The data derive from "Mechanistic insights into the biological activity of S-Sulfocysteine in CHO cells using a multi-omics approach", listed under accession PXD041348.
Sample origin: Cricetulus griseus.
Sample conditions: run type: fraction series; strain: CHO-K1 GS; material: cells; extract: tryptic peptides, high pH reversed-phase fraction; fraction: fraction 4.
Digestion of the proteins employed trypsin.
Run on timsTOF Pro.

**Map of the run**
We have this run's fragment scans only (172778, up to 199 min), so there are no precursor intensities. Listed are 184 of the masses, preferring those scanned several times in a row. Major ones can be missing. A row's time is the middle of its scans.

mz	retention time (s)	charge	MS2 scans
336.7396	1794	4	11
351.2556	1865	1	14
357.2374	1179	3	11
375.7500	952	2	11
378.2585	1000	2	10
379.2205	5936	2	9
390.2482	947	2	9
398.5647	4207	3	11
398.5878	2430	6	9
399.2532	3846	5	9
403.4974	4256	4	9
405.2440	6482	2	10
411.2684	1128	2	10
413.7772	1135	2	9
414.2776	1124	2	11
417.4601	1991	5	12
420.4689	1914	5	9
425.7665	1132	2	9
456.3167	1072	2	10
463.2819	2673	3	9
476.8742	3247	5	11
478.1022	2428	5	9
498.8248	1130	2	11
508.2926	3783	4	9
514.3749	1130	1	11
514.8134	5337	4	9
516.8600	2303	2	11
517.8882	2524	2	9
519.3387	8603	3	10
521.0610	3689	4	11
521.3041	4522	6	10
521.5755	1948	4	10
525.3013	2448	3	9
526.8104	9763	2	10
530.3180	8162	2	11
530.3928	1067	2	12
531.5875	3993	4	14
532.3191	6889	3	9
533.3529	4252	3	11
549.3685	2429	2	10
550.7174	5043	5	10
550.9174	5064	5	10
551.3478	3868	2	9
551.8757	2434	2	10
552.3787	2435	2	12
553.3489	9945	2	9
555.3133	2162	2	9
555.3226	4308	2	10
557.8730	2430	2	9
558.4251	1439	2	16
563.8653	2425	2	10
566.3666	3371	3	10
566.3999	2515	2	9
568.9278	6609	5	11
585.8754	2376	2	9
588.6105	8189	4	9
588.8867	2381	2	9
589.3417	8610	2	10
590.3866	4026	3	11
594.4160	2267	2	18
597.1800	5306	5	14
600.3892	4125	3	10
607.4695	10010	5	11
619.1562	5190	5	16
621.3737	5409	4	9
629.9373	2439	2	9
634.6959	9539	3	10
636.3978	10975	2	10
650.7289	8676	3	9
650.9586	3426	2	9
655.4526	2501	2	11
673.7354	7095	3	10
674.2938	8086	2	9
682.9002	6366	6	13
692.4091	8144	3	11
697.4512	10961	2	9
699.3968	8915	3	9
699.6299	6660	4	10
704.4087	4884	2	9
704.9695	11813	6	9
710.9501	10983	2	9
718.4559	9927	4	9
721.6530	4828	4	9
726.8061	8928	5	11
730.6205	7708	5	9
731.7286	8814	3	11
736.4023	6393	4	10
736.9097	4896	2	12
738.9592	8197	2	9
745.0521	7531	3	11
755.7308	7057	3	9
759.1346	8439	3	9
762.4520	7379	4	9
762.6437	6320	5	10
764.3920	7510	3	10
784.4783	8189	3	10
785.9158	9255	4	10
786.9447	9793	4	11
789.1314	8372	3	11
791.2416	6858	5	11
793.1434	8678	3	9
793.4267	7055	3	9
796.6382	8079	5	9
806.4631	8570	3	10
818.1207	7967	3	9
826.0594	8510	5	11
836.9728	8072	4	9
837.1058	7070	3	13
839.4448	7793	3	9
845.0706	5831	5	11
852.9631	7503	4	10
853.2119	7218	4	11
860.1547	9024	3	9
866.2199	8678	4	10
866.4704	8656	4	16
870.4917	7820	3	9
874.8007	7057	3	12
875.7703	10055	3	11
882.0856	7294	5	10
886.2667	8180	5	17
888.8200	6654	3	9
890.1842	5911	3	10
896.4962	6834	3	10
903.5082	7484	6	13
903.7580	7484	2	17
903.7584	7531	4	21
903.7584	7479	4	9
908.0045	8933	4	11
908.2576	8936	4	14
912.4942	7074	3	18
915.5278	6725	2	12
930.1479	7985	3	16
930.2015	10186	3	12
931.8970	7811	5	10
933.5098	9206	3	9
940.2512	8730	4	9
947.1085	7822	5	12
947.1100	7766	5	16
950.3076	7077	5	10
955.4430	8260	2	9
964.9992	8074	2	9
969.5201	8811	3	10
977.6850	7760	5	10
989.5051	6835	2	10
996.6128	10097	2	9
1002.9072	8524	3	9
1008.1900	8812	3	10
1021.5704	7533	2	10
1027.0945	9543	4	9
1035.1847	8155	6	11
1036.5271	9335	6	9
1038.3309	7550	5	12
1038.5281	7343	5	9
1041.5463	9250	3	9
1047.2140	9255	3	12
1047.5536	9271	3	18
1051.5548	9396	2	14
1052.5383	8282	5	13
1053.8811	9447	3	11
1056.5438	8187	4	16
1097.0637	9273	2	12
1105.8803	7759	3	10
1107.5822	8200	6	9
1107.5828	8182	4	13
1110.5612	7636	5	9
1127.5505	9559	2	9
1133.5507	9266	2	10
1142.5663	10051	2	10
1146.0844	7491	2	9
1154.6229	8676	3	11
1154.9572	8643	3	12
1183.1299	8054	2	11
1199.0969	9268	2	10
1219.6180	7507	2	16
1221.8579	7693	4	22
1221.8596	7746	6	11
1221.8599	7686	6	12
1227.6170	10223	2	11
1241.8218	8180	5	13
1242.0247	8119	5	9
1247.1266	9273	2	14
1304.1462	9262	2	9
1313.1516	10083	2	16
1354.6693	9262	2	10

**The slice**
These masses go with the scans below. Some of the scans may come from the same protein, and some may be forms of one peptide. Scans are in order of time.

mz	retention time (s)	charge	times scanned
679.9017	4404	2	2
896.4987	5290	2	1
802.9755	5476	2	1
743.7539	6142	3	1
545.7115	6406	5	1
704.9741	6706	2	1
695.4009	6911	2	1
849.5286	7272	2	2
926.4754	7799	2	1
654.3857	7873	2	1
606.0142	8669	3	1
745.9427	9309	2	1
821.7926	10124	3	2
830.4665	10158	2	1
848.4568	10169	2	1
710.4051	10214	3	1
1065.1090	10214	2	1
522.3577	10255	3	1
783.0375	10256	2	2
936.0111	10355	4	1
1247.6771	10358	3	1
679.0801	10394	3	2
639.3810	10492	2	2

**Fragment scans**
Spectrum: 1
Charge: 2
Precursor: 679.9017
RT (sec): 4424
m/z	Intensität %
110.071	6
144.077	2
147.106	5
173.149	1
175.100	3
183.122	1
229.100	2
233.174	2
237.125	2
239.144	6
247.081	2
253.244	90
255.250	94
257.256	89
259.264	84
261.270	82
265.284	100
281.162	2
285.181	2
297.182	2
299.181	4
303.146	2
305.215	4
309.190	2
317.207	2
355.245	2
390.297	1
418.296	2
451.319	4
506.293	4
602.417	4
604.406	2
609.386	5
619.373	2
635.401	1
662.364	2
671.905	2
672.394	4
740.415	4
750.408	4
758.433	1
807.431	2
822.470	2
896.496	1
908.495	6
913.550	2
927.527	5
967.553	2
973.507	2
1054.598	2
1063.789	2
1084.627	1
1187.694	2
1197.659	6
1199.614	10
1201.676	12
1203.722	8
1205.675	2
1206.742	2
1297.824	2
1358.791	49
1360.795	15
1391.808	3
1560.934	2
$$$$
Leading candidate: (+304.21)-SNLMGTK(+304.21) (0.90)
From: Tubby-like protein (Tulp3, A0A8C2M6Q0)
Fragment ions:
m/z 1358.791: parent
m/z 908.495: b6
m/z 609.386: y3
m/z 451.319: y1
m/z 740.415: y4
m/z 750.408: b4
m/z 506.293: b2
m/z 305.215: cleaved tag
m/z 967.553: y6
m/z 807.431: b5
m/z 619.373: b3

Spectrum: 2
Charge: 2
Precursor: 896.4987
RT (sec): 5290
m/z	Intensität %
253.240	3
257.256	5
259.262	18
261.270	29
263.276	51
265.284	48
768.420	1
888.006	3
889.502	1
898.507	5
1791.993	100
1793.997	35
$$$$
Leading candidate: none found

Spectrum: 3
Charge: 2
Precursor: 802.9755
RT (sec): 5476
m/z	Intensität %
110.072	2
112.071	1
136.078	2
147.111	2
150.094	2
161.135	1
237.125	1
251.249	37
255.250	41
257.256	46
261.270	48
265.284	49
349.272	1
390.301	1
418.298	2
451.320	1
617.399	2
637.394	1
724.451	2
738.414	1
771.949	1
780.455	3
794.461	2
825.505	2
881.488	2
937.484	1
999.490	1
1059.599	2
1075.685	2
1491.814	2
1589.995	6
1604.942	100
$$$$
Leading candidate: (+304.21)-LQAYTSVSK(+304.21) (0.90)
From: Nck-associated protein 1 (Nckap1, A0A8C2MBB1)
Fragment ions:
m/z 1604.942: parent
m/z 780.455: b4
m/z 794.461: parent-NH3²⁺
m/z 724.451: y4
m/z 617.399: b3
m/z 418.298: b1
m/z 825.505: y5
m/z 1059.599: y7
m/z 136.078: imm. Y
m/z 390.301: a1
m/z 451.320: y1

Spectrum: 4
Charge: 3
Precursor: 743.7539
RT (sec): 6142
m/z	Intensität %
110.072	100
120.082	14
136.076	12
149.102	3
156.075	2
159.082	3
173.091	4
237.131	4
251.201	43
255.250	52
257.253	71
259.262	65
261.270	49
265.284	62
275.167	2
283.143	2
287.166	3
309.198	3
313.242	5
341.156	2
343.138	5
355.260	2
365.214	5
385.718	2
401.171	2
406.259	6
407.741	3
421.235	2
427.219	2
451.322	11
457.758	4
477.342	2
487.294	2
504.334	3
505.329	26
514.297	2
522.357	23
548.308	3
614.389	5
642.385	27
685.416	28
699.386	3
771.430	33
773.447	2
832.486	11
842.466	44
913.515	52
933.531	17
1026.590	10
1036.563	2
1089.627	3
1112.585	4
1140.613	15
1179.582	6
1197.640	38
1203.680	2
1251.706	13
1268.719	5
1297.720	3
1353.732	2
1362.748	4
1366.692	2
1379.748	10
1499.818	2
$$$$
Leading candidate: (+304.21)-TVHEAALNGVTFYAK(+304.21) (0.99)
From: Terpene cyclase/mutase family member (Lss, G3H8Y0)
Fragment ions:
m/z 110.072: imm. H
m/z 913.515: b6
m/z 842.466: b5
m/z 1197.640: b9
m/z 771.430: b4
m/z 685.416: y3
m/z 642.385: b3
m/z 505.329: b2
m/z 522.357: y2
m/z 933.531: y5
m/z 1140.613: b8
m/z 120.082: imm. F
m/z 136.076: imm. Y
m/z 451.322: y1
m/z 832.486: y4
m/z 1379.748: b11-H2O
m/z 1026.590: b7
m/z 406.259: b1
m/z 614.389: a3
m/z 1089.627: y7
m/z 699.386: b11²⁺
m/z 477.342: a2
m/z 1203.680: y8

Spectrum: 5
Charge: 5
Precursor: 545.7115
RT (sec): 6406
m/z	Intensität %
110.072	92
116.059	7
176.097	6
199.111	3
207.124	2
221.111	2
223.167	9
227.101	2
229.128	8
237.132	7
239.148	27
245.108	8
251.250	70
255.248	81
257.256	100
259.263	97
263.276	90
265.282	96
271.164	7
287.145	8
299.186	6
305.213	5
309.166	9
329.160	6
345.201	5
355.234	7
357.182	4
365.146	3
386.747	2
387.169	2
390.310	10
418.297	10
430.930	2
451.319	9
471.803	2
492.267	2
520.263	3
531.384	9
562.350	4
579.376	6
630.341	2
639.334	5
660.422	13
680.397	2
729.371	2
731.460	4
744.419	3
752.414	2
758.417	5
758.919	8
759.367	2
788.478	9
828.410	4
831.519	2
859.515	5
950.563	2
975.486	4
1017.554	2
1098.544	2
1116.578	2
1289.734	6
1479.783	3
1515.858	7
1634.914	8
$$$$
Leading candidate: (+304.21)-LLEAGAHHRPEFLPC(+57.02)LQK(+304.21) (0.98)
From: Terpene cyclase/mutase family member (Lss, G3H8Y0)
Fragment ions:
m/z 110.072: imm. H
m/z 660.422: b3
m/z 418.297: b1
m/z 451.319: y1
m/z 788.478: b5
m/z 531.384: b2
m/z 758.919: b11²⁺ 13C
m/z 579.376: y2
m/z 1289.734: b9
m/z 305.213: cleaved tag
m/z 859.515: b6
m/z 758.417: b11²⁺
m/z 731.460: b4
m/z 562.350: y2-NH3
m/z 831.519: a6

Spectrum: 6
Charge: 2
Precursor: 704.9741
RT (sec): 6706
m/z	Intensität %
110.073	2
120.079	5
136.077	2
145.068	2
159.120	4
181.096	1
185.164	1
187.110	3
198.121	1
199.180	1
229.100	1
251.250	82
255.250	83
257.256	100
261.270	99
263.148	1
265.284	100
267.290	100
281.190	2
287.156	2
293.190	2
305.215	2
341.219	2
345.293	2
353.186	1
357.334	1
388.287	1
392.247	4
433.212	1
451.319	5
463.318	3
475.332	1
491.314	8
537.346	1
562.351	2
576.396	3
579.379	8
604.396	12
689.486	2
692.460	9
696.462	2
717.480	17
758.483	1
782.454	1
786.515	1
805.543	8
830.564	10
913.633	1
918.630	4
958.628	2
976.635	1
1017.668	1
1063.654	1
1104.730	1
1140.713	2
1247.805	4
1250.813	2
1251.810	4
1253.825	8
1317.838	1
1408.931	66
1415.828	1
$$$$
Leading candidate: (+304.21)-SVLLLQK(+304.21) (0.90)
From: Terpene cyclase/mutase family member (Lss, G3H8Y0)
Fragment ions:
m/z 1408.931: parent
m/z 717.480: b4
m/z 604.396: b3
m/z 830.564: b5
m/z 692.460: y3
m/z 805.543: y4
m/z 579.379: y2
m/z 491.314: b2
m/z 451.319: y1
m/z 392.247: b1
m/z 918.630: y5
m/z 576.396: a3
m/z 463.318: a2
m/z 562.351: y2-NH3
m/z 696.462: parent-NH3²⁺
m/z 958.628: b6
m/z 305.215: cleaved tag
m/z 689.486: a4

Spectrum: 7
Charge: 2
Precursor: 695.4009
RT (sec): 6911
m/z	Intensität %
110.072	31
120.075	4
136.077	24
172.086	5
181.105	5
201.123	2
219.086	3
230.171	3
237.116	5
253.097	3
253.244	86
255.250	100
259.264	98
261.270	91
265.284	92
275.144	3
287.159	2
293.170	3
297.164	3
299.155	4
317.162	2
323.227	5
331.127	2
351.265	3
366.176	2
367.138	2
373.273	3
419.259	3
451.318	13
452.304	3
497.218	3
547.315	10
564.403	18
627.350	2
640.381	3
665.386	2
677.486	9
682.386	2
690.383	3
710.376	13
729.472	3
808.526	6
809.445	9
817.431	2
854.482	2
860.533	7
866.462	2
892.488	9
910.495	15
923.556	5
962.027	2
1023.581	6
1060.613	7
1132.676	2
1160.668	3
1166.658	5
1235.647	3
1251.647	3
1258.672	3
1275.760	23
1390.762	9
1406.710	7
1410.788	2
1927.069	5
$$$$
Leading candidate: unidentified

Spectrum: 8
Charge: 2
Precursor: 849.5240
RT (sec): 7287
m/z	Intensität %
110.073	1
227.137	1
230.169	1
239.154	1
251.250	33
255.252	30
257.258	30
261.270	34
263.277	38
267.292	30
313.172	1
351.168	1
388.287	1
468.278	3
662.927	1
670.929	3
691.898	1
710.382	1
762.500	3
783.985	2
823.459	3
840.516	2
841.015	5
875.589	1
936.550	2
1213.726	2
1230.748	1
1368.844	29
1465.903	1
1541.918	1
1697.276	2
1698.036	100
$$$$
Leading candidate: unidentified

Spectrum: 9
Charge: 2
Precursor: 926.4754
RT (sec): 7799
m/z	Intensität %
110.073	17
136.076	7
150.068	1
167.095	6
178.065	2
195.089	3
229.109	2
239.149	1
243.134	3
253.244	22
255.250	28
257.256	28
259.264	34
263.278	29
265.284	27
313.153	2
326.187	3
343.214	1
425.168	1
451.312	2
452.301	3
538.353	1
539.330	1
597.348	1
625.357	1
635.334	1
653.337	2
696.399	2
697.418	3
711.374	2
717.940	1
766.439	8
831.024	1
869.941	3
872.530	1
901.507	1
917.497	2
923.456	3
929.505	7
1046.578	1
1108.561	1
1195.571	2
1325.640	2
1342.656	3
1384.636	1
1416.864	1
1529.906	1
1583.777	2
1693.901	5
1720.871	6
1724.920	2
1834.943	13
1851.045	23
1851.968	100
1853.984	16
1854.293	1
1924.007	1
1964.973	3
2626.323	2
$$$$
Leading candidate: (+304.21)-FSNLYPDNSLAGHL (0.90)
From: Terpene cyclase/mutase family member (Lss, G3H8Y0)
Fragment ions:
m/z 110.073: imm. H
m/z 766.439: b4
m/z 136.076: imm. Y
m/z 929.505: b5
m/z 1720.871: b13
m/z 1342.656: b9
m/z 326.187: y3
m/z 923.456: y9
m/z 1325.640: b9-NH3
m/z 1583.777: b12
m/z 711.374: y7
m/z 625.357: a3
m/z 901.507: a5

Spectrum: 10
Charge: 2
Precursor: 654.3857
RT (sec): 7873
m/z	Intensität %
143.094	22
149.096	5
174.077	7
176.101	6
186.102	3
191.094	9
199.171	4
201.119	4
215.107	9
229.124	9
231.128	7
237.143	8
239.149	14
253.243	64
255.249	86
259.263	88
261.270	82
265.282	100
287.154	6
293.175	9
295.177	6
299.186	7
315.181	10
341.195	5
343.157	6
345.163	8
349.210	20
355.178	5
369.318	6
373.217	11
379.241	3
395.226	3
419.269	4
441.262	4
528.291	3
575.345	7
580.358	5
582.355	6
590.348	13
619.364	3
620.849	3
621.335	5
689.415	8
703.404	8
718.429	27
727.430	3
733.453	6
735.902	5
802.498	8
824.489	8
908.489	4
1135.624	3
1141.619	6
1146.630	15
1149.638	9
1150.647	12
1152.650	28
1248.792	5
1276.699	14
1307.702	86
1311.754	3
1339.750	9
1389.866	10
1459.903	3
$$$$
Leading candidate: (+304.21)-AVDVLLSMR (0.30); alternatively something else (0.70)
From: Terpene cyclase/mutase family member (Lss, G3H8Y0), if the peptide is right
Fragment ions:
m/z 718.429: y6
m/z 590.348: b3
m/z 802.498: b5
m/z 689.415: b4
m/z 619.364: y5

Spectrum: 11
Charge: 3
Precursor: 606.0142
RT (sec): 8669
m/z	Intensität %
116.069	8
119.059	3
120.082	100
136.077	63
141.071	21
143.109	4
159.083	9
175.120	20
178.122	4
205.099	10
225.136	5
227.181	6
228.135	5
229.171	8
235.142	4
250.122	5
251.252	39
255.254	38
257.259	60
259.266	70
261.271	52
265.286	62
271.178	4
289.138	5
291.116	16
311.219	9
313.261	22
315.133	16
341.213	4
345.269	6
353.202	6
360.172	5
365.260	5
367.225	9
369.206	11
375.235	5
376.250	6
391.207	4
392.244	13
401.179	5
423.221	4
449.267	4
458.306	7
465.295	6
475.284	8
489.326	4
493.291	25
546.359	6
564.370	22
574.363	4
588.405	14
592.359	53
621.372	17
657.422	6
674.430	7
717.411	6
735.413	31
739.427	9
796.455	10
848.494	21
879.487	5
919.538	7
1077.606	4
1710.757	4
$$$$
Leading candidate: (+304.21)-STVFGTALNYVALR (0.99)
From: Terpene cyclase/mutase family member (Lss, G3H8Y0)
Fragment ions:
m/z 120.082: imm. F
m/z 136.077: imm. Y
m/z 592.359: b3
m/z 735.413: y6
m/z 493.291: b2
m/z 564.370: a3
m/z 848.494: y7
m/z 175.120: y1
m/z 621.372: y5
m/z 392.244: b1
m/z 796.455: b5
m/z 739.427: b4
m/z 475.284: b2-H2O
m/z 919.538: y8
m/z 458.306: y4
m/z 465.295: a2
m/z 228.135: internal LN
m/z 879.487: b6-H2O
m/z 1077.606: y10
m/z 271.178: y2-NH3

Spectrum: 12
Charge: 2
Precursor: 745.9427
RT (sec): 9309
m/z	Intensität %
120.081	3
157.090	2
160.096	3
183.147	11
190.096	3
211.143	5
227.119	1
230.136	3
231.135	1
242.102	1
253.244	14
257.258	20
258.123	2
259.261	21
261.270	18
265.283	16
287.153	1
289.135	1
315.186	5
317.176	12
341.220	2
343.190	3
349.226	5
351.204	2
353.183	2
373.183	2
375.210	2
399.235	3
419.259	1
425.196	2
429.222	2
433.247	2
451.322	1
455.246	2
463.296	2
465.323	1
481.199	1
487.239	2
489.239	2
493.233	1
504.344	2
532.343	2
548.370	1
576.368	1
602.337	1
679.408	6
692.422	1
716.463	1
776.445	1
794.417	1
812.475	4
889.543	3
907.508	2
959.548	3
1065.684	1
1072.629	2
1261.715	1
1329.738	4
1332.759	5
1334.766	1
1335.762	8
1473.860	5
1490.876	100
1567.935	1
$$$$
Leading candidate: (+304.21)-NIFPIWALGR (0.90)
From: Terpene cyclase/mutase family member (Lss, G3H8Y0)
Fragment ions:
m/z 1490.876: parent
m/z 679.408: b3
m/z 812.475: y7
m/z 120.081: imm. F
m/z 399.235: y4-NH3
m/z 889.543: b5
m/z 959.548: y8
m/z 532.343: b2
m/z 504.344: a2
m/z 1072.629: y9
m/z 602.337: y5
m/z 419.259: b1

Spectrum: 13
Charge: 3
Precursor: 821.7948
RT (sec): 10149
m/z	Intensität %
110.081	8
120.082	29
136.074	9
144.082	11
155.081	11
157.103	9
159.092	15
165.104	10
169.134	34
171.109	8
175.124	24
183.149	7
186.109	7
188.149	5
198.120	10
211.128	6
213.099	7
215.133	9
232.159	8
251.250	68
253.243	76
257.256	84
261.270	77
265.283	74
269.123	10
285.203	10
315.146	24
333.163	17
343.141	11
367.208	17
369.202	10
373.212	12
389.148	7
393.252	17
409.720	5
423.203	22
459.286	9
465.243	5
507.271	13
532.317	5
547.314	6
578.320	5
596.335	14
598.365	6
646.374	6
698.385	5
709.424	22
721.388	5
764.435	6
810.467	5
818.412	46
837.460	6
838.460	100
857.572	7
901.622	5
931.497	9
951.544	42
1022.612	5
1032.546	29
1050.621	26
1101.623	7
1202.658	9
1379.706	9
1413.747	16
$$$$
Leading candidate: none found

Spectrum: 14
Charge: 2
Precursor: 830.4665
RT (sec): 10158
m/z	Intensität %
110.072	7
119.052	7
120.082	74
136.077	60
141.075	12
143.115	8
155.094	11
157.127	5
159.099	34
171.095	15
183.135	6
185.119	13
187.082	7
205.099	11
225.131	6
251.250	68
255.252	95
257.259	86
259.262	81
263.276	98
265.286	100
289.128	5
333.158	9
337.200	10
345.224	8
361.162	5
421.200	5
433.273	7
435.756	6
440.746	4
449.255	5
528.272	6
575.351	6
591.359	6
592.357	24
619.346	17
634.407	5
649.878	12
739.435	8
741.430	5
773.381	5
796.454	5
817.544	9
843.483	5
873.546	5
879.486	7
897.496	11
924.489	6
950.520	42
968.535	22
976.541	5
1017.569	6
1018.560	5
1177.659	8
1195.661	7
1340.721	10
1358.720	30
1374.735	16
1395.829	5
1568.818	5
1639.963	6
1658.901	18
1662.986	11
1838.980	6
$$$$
Compared with scan 11, this peptide measures about 156.10 Da lighter. Recurring here: scan 11's b3, b4 and b5.
Leading candidate: (+304.21)-STVFGTALNYVAL (0.99)
From: Terpene cyclase/mutase family member (Lss, G3H8Y0)
Fragment ions:
m/z 120.082: imm. F
m/z 136.077: imm. Y
m/z 950.520: b7-H2O
m/z 1358.720: b10
m/z 592.357: b3
m/z 968.535: b7
m/z 897.496: b6
m/z 1340.721: b10-H2O
m/z 739.435: b4
m/z 1177.659: b9-H2O
m/z 879.486: b6-H2O
m/z 1195.661: b9
m/z 796.454: b5

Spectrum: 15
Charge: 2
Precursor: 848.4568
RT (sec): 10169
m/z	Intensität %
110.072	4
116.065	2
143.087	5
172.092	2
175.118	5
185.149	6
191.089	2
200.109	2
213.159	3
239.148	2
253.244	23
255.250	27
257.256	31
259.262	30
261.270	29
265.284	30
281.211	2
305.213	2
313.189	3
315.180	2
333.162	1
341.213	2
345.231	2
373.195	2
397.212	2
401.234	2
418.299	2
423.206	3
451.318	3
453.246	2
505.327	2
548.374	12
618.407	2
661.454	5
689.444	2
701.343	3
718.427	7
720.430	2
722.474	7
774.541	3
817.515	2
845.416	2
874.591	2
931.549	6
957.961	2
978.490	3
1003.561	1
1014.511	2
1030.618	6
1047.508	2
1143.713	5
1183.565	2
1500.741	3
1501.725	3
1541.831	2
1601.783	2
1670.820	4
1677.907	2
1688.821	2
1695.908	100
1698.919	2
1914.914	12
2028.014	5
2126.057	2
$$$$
Leading candidate: (+304.21)-LC(+57.02)DAVDVLLSMR (0.90)
From: Terpene cyclase/mutase family member (Lss, G3H8Y0)
Fragment ions:
m/z 1695.908: parent
m/z 718.427: y6
m/z 175.118: y1
m/z 978.490: b6
m/z 305.213: cleaved tag
m/z 418.299: b1
m/z 1003.561: y9
Further peaks fit a co-eluting peptide: (+304.21)-VTIAQGGVLPNIQAVLLPK(+304.21) (3+, m/z 847.20): y1 451.318, b2 505.327, y2 548.374, y3 661.454, y4 774.541, b5 817.515, b7 931.549, b8 1030.618, b9 1143.713

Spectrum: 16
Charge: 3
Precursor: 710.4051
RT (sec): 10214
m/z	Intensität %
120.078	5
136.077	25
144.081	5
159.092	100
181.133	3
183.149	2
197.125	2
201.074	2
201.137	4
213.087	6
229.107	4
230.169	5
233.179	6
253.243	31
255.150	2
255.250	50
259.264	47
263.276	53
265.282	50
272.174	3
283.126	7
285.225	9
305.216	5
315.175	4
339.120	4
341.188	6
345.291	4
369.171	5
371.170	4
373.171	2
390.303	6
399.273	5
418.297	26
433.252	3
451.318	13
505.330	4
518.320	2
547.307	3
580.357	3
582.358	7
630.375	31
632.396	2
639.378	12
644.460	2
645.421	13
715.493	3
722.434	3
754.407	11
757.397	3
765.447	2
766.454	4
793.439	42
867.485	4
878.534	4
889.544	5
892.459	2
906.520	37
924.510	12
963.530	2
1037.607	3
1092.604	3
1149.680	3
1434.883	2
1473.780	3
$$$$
Leading candidate: (+304.21)-IPDYIWLGLDGMK(+304.21) (0.99)
From: Terpene cyclase/mutase family member (Lss, G3H8Y0)
Fragment ions:
m/z 159.092: imm. W
m/z 793.439: b4
m/z 906.520: b5
m/z 630.375: b3
m/z 418.297: b1
m/z 136.077: imm. Y
m/z 451.318: y1
m/z 639.378: y3
m/z 924.510: y6
m/z 754.407: y4
m/z 582.358: y2
m/z 213.087: internal PD
m/z 390.303: a1
m/z 867.485: y5
m/z 1092.604: b6
m/z 765.447: a4

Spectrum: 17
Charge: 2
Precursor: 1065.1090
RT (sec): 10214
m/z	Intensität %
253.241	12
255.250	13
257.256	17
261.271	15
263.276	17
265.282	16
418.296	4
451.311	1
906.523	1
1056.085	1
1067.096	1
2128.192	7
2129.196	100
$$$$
Same neutral mass as scan 16, at another charge and at about the same time. Shared peaks include that scan's b1, b5 and y1.
Leading candidate: (+304.21)-IPDYIWLGLDGMK(+304.21) (0.90)
From: Terpene cyclase/mutase family member (Lss, G3H8Y0)
Fragment ions:
m/z 2129.196: parent
m/z 418.296: b1
m/z 1056.085: parent-H2O²⁺
m/z 906.523: b5
m/z 451.311: y1

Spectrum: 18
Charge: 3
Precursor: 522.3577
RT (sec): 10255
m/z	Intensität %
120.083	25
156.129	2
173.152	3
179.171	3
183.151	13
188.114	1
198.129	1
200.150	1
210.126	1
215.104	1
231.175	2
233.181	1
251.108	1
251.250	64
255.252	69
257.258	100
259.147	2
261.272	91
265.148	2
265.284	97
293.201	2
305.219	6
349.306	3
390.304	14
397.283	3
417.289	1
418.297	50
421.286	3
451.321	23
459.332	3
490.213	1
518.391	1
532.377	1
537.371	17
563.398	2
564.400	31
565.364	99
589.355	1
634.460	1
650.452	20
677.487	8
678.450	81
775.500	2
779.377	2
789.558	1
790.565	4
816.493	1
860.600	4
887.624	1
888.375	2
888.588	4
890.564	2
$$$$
Leading candidate: (+304.21)-LFLPLILK(+304.21) (0.99)
From: Glucoside xylosyltransferase 1 (Gxylt1, A0A9J7JBZ7)
Fragment ions:
m/z 565.364: b2
m/z 678.450: b3
m/z 418.297: b1
m/z 564.400: y2
m/z 120.083: imm. F
m/z 451.321: y1
m/z 650.452: a3
m/z 537.371: a2
m/z 390.304: a1
m/z 677.487: y3
m/z 790.565: y4
m/z 888.588: b5
m/z 775.500: b4
m/z 887.624: y5

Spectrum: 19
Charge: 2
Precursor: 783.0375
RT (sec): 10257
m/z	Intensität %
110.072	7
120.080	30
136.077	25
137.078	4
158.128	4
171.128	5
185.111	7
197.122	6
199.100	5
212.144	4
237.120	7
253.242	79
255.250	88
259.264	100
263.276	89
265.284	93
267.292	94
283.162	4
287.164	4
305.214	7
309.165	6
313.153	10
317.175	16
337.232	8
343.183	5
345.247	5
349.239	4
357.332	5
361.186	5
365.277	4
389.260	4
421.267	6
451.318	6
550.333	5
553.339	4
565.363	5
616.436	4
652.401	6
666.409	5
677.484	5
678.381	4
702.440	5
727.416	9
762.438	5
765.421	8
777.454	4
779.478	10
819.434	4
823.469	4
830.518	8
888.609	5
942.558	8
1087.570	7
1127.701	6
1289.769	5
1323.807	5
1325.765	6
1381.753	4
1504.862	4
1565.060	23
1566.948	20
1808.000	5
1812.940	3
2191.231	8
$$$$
The same neutral mass as scan 18, at another charge and at about the same time. The peaks in common include scan 18's b2, y1 and y3.
Leading candidate: (+304.21)-LFLPLILK(+304.21) (0.90)
From: Glucoside xylosyltransferase 1 (Gxylt1, A0A9J7JBZ7)
Fragment ions:
m/z 120.080: imm. F
m/z 1565.060: parent
m/z 305.214: cleaved tag
m/z 451.318: y1
m/z 677.484: y3
m/z 565.363: b2

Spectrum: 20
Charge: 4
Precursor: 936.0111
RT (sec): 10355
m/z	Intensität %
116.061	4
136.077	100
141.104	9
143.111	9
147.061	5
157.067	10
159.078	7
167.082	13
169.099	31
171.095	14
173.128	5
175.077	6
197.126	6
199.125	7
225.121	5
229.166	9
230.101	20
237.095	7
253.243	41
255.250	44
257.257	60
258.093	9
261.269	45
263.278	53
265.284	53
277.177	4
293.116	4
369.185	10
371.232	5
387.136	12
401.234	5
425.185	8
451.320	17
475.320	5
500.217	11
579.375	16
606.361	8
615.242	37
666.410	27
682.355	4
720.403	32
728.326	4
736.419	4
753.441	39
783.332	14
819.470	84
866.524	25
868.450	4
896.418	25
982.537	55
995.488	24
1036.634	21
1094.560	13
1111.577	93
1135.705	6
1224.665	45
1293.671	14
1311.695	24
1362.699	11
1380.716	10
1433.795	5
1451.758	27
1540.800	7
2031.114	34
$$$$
Leading candidate: (+304.21)-VAMNVYELSSAAGLPC(+57.02)EIDPALVVALSSQK(+304.21) (0.99)
From: Nck-associated protein 1 (Nckap1, A0A8C2MBB1)
Fragment ions:
m/z 136.077: imm. Y
m/z 1111.577: b7
m/z 819.470: b5
m/z 982.537: b6
m/z 1224.665: b8
m/z 753.441: y4
m/z 615.242: internal PC(+57.02)EID
m/z 2031.114: y16
m/z 720.403: b4
m/z 169.099: internal PA
m/z 666.410: y3
m/z 1451.758: b11-H2O
m/z 866.524: y5
m/z 1311.695: b9
m/z 1036.634: y7
m/z 451.320: y1
m/z 579.375: y2
m/z 1094.560: b7-NH3
m/z 387.136: internal PC(+57.02)E
m/z 500.217: internal LPC(+57.02)E
m/z 1380.716: b10-H2O
m/z 141.104: internal PA-CO
m/z 258.093: internal PC(+57.02)
m/z 606.361: b3
m/z 1540.800: b12
m/z 159.078: internal SA
m/z 1135.705: y8
m/z 371.232: internal VALS
m/z 475.320: b2
m/z 736.419: y4-NH3

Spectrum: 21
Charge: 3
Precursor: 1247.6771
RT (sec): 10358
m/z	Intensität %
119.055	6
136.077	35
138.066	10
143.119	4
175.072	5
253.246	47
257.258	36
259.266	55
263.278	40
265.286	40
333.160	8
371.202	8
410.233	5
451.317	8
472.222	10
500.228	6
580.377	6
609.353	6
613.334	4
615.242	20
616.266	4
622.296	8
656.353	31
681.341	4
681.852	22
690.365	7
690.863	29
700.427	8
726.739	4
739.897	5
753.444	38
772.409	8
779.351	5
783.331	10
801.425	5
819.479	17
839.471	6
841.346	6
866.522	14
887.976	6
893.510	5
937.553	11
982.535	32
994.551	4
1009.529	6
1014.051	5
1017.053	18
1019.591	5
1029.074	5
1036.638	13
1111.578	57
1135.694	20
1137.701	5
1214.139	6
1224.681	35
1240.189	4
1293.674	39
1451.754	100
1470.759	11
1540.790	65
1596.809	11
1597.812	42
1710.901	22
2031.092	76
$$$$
Same neutral mass as scan 20, in a different charge state and at about the same time. Shared peaks include scan 20's b8, b12, y1, y4, y5, y7, y8 and y16.
Leading candidate: (+304.21)-VAMNVYELSSAAGLPC(+57.02)EIDPALVVALSSQK(+304.21) (0.90)
From: Nck-associated protein 1 (Nckap1, A0A8C2MBB1)
Fragment ions:
m/z 1451.754: b11-H2O
m/z 2031.092: y16
m/z 1540.790: b12
m/z 1111.578: b7
m/z 1597.812: b13
m/z 1293.674: b9-H2O
m/z 753.444: y4
m/z 1224.681: b8
m/z 136.077: imm. Y
m/z 982.535: b6
m/z 1710.901: b14
m/z 615.242: internal PC(+57.02)EID
m/z 1135.694: y8
m/z 819.479: b5
m/z 866.522: y5
m/z 1036.638: y7
m/z 937.553: y6
m/z 700.427: y11-NH3²⁺
m/z 451.317: y1
m/z 1019.591: y7-NH3
m/z 175.072: internal SS

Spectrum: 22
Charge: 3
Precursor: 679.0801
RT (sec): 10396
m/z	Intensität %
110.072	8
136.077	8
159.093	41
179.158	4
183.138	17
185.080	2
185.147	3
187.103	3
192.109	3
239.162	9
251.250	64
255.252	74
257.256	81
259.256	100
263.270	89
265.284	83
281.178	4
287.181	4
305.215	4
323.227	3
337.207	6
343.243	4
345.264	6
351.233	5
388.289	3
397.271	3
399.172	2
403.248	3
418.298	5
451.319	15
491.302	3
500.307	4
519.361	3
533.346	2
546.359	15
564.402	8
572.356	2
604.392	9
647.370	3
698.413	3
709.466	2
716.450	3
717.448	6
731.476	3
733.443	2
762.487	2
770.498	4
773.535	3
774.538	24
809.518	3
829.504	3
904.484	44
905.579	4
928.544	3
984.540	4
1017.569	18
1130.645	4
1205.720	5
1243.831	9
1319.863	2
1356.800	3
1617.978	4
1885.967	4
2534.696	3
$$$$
Leading candidate: (+304.21)-LQWGDILMPLLK(+304.21) (0.99)
From: Glucoside xylosyltransferase 1 (Gxylt1, A0A9J7JBZ7)
Fragment ions:
m/z 904.484: b5
m/z 159.093: imm. W
m/z 774.538: y4
m/z 1017.569: b6
m/z 546.359: b2
m/z 451.319: y1
m/z 564.402: y2
m/z 418.298: b1
m/z 905.579: y5
m/z 1130.645: b7
m/z 305.215: cleaved tag

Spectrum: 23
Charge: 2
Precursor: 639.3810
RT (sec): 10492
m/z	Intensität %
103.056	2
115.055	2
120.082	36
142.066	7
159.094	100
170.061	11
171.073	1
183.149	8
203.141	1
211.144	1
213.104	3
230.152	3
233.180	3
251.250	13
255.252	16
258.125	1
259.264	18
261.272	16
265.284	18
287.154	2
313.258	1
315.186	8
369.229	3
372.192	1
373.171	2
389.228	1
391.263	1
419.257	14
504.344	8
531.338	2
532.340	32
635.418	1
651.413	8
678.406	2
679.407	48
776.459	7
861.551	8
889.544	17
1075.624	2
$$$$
Compared with scan 12, this peptide measures about 213.12 Da lighter. The peaks in common include that scan's b1, b2, b3 and b5.
Leading candidate: (+304.21)-NIFPIWAL (0.98)
From: Terpene cyclase/mutase family member (Lss, G3H8Y0)
Fragment ions:
m/z 159.094: imm. W
m/z 679.407: b3
m/z 120.082: imm. F
m/z 532.340: b2
m/z 889.544: b5
m/z 419.257: b1
m/z 861.551: a5
m/z 183.149: internal PI-CO
m/z 504.344: a2
m/z 651.413: a3
m/z 776.459: b4
m/z 1075.624: b6
m/z 391.263: a1
m/z 258.125: internal WA
m/z 203.141: y2
m/z 211.144: internal PI

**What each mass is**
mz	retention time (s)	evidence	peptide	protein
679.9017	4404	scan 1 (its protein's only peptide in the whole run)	(+304.21)-SNLMGTK(+304.21)	Tulp3 (rests on one peptide)
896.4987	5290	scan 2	unassigned	-
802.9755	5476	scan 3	(+304.21)-LQAYTSVSK(+304.21)	Nckap1
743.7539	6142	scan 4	(+304.21)-TVHEAALNGVTFYAK(+304.21)	Lss
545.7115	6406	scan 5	(+304.21)-LLEAGAHHRPEFLPC(+57.02)LQK(+304.21)	Lss
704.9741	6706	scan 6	(+304.21)-SVLLLQK(+304.21)	Lss
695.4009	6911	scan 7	unassigned	-
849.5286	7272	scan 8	unassigned	-
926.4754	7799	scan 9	(+304.21)-FSNLYPDNSLAGHL	Lss
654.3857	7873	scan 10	(+304.21)-AVDVLLSMR (only a guess)	Lss, if the peptide is right
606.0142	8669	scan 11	(+304.21)-STVFGTALNYVALR	Lss
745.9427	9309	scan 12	(+304.21)-NIFPIWALGR	Lss
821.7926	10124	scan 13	unassigned	-
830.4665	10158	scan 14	(+304.21)-STVFGTALNYVAL	Lss
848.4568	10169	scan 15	(+304.21)-LC(+57.02)DAVDVLLSMR	Lss
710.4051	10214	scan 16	(+304.21)-IPDYIWLGLDGMK(+304.21)	Lss
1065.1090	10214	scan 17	(+304.21)-IPDYIWLGLDGMK(+304.21)	Lss
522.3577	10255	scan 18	(+304.21)-LFLPLILK(+304.21)	Gxylt1
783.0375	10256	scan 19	(+304.21)-LFLPLILK(+304.21)	Gxylt1
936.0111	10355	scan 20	(+304.21)-VAMNVYELSSAAGLPC(+57.02)EIDPALVVALSSQK(+304.21)	Nckap1
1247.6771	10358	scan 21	(+304.21)-VAMNVYELSSAAGLPC(+57.02)EIDPALVVALSSQK(+304.21)	Nckap1
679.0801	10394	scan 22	(+304.21)-LQWGDILMPLLK(+304.21)	Gxylt1
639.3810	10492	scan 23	(+304.21)-NIFPIWAL	Lss

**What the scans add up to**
- Scans 3, 20 and 21: 2 peptides of Nck-associated protein 1 (Nckap1, A0A8C2MBB1). These scans cover residues 499-507 and 960-989 of its 1134 residues.
- Scans 4, 5, 6, 9, 11, 12, 14, 15, 16, 17 and 23: 10 peptides of Terpene cyclase/mutase family member (Lss, G3H8Y0). These scans cover residues 74-88, 151-164, 367-379, 398-415, 465-471, 485-496 and 711-734 of its 734 residues. Scan 10 may belong here too.
- Scans 18, 19 and 22: 2 peptides of Glucoside xylosyltransferase 1 (Gxylt1, A0A9J7JBZ7). These scans cover residues 189-196 and 284-295 of its 428 residues.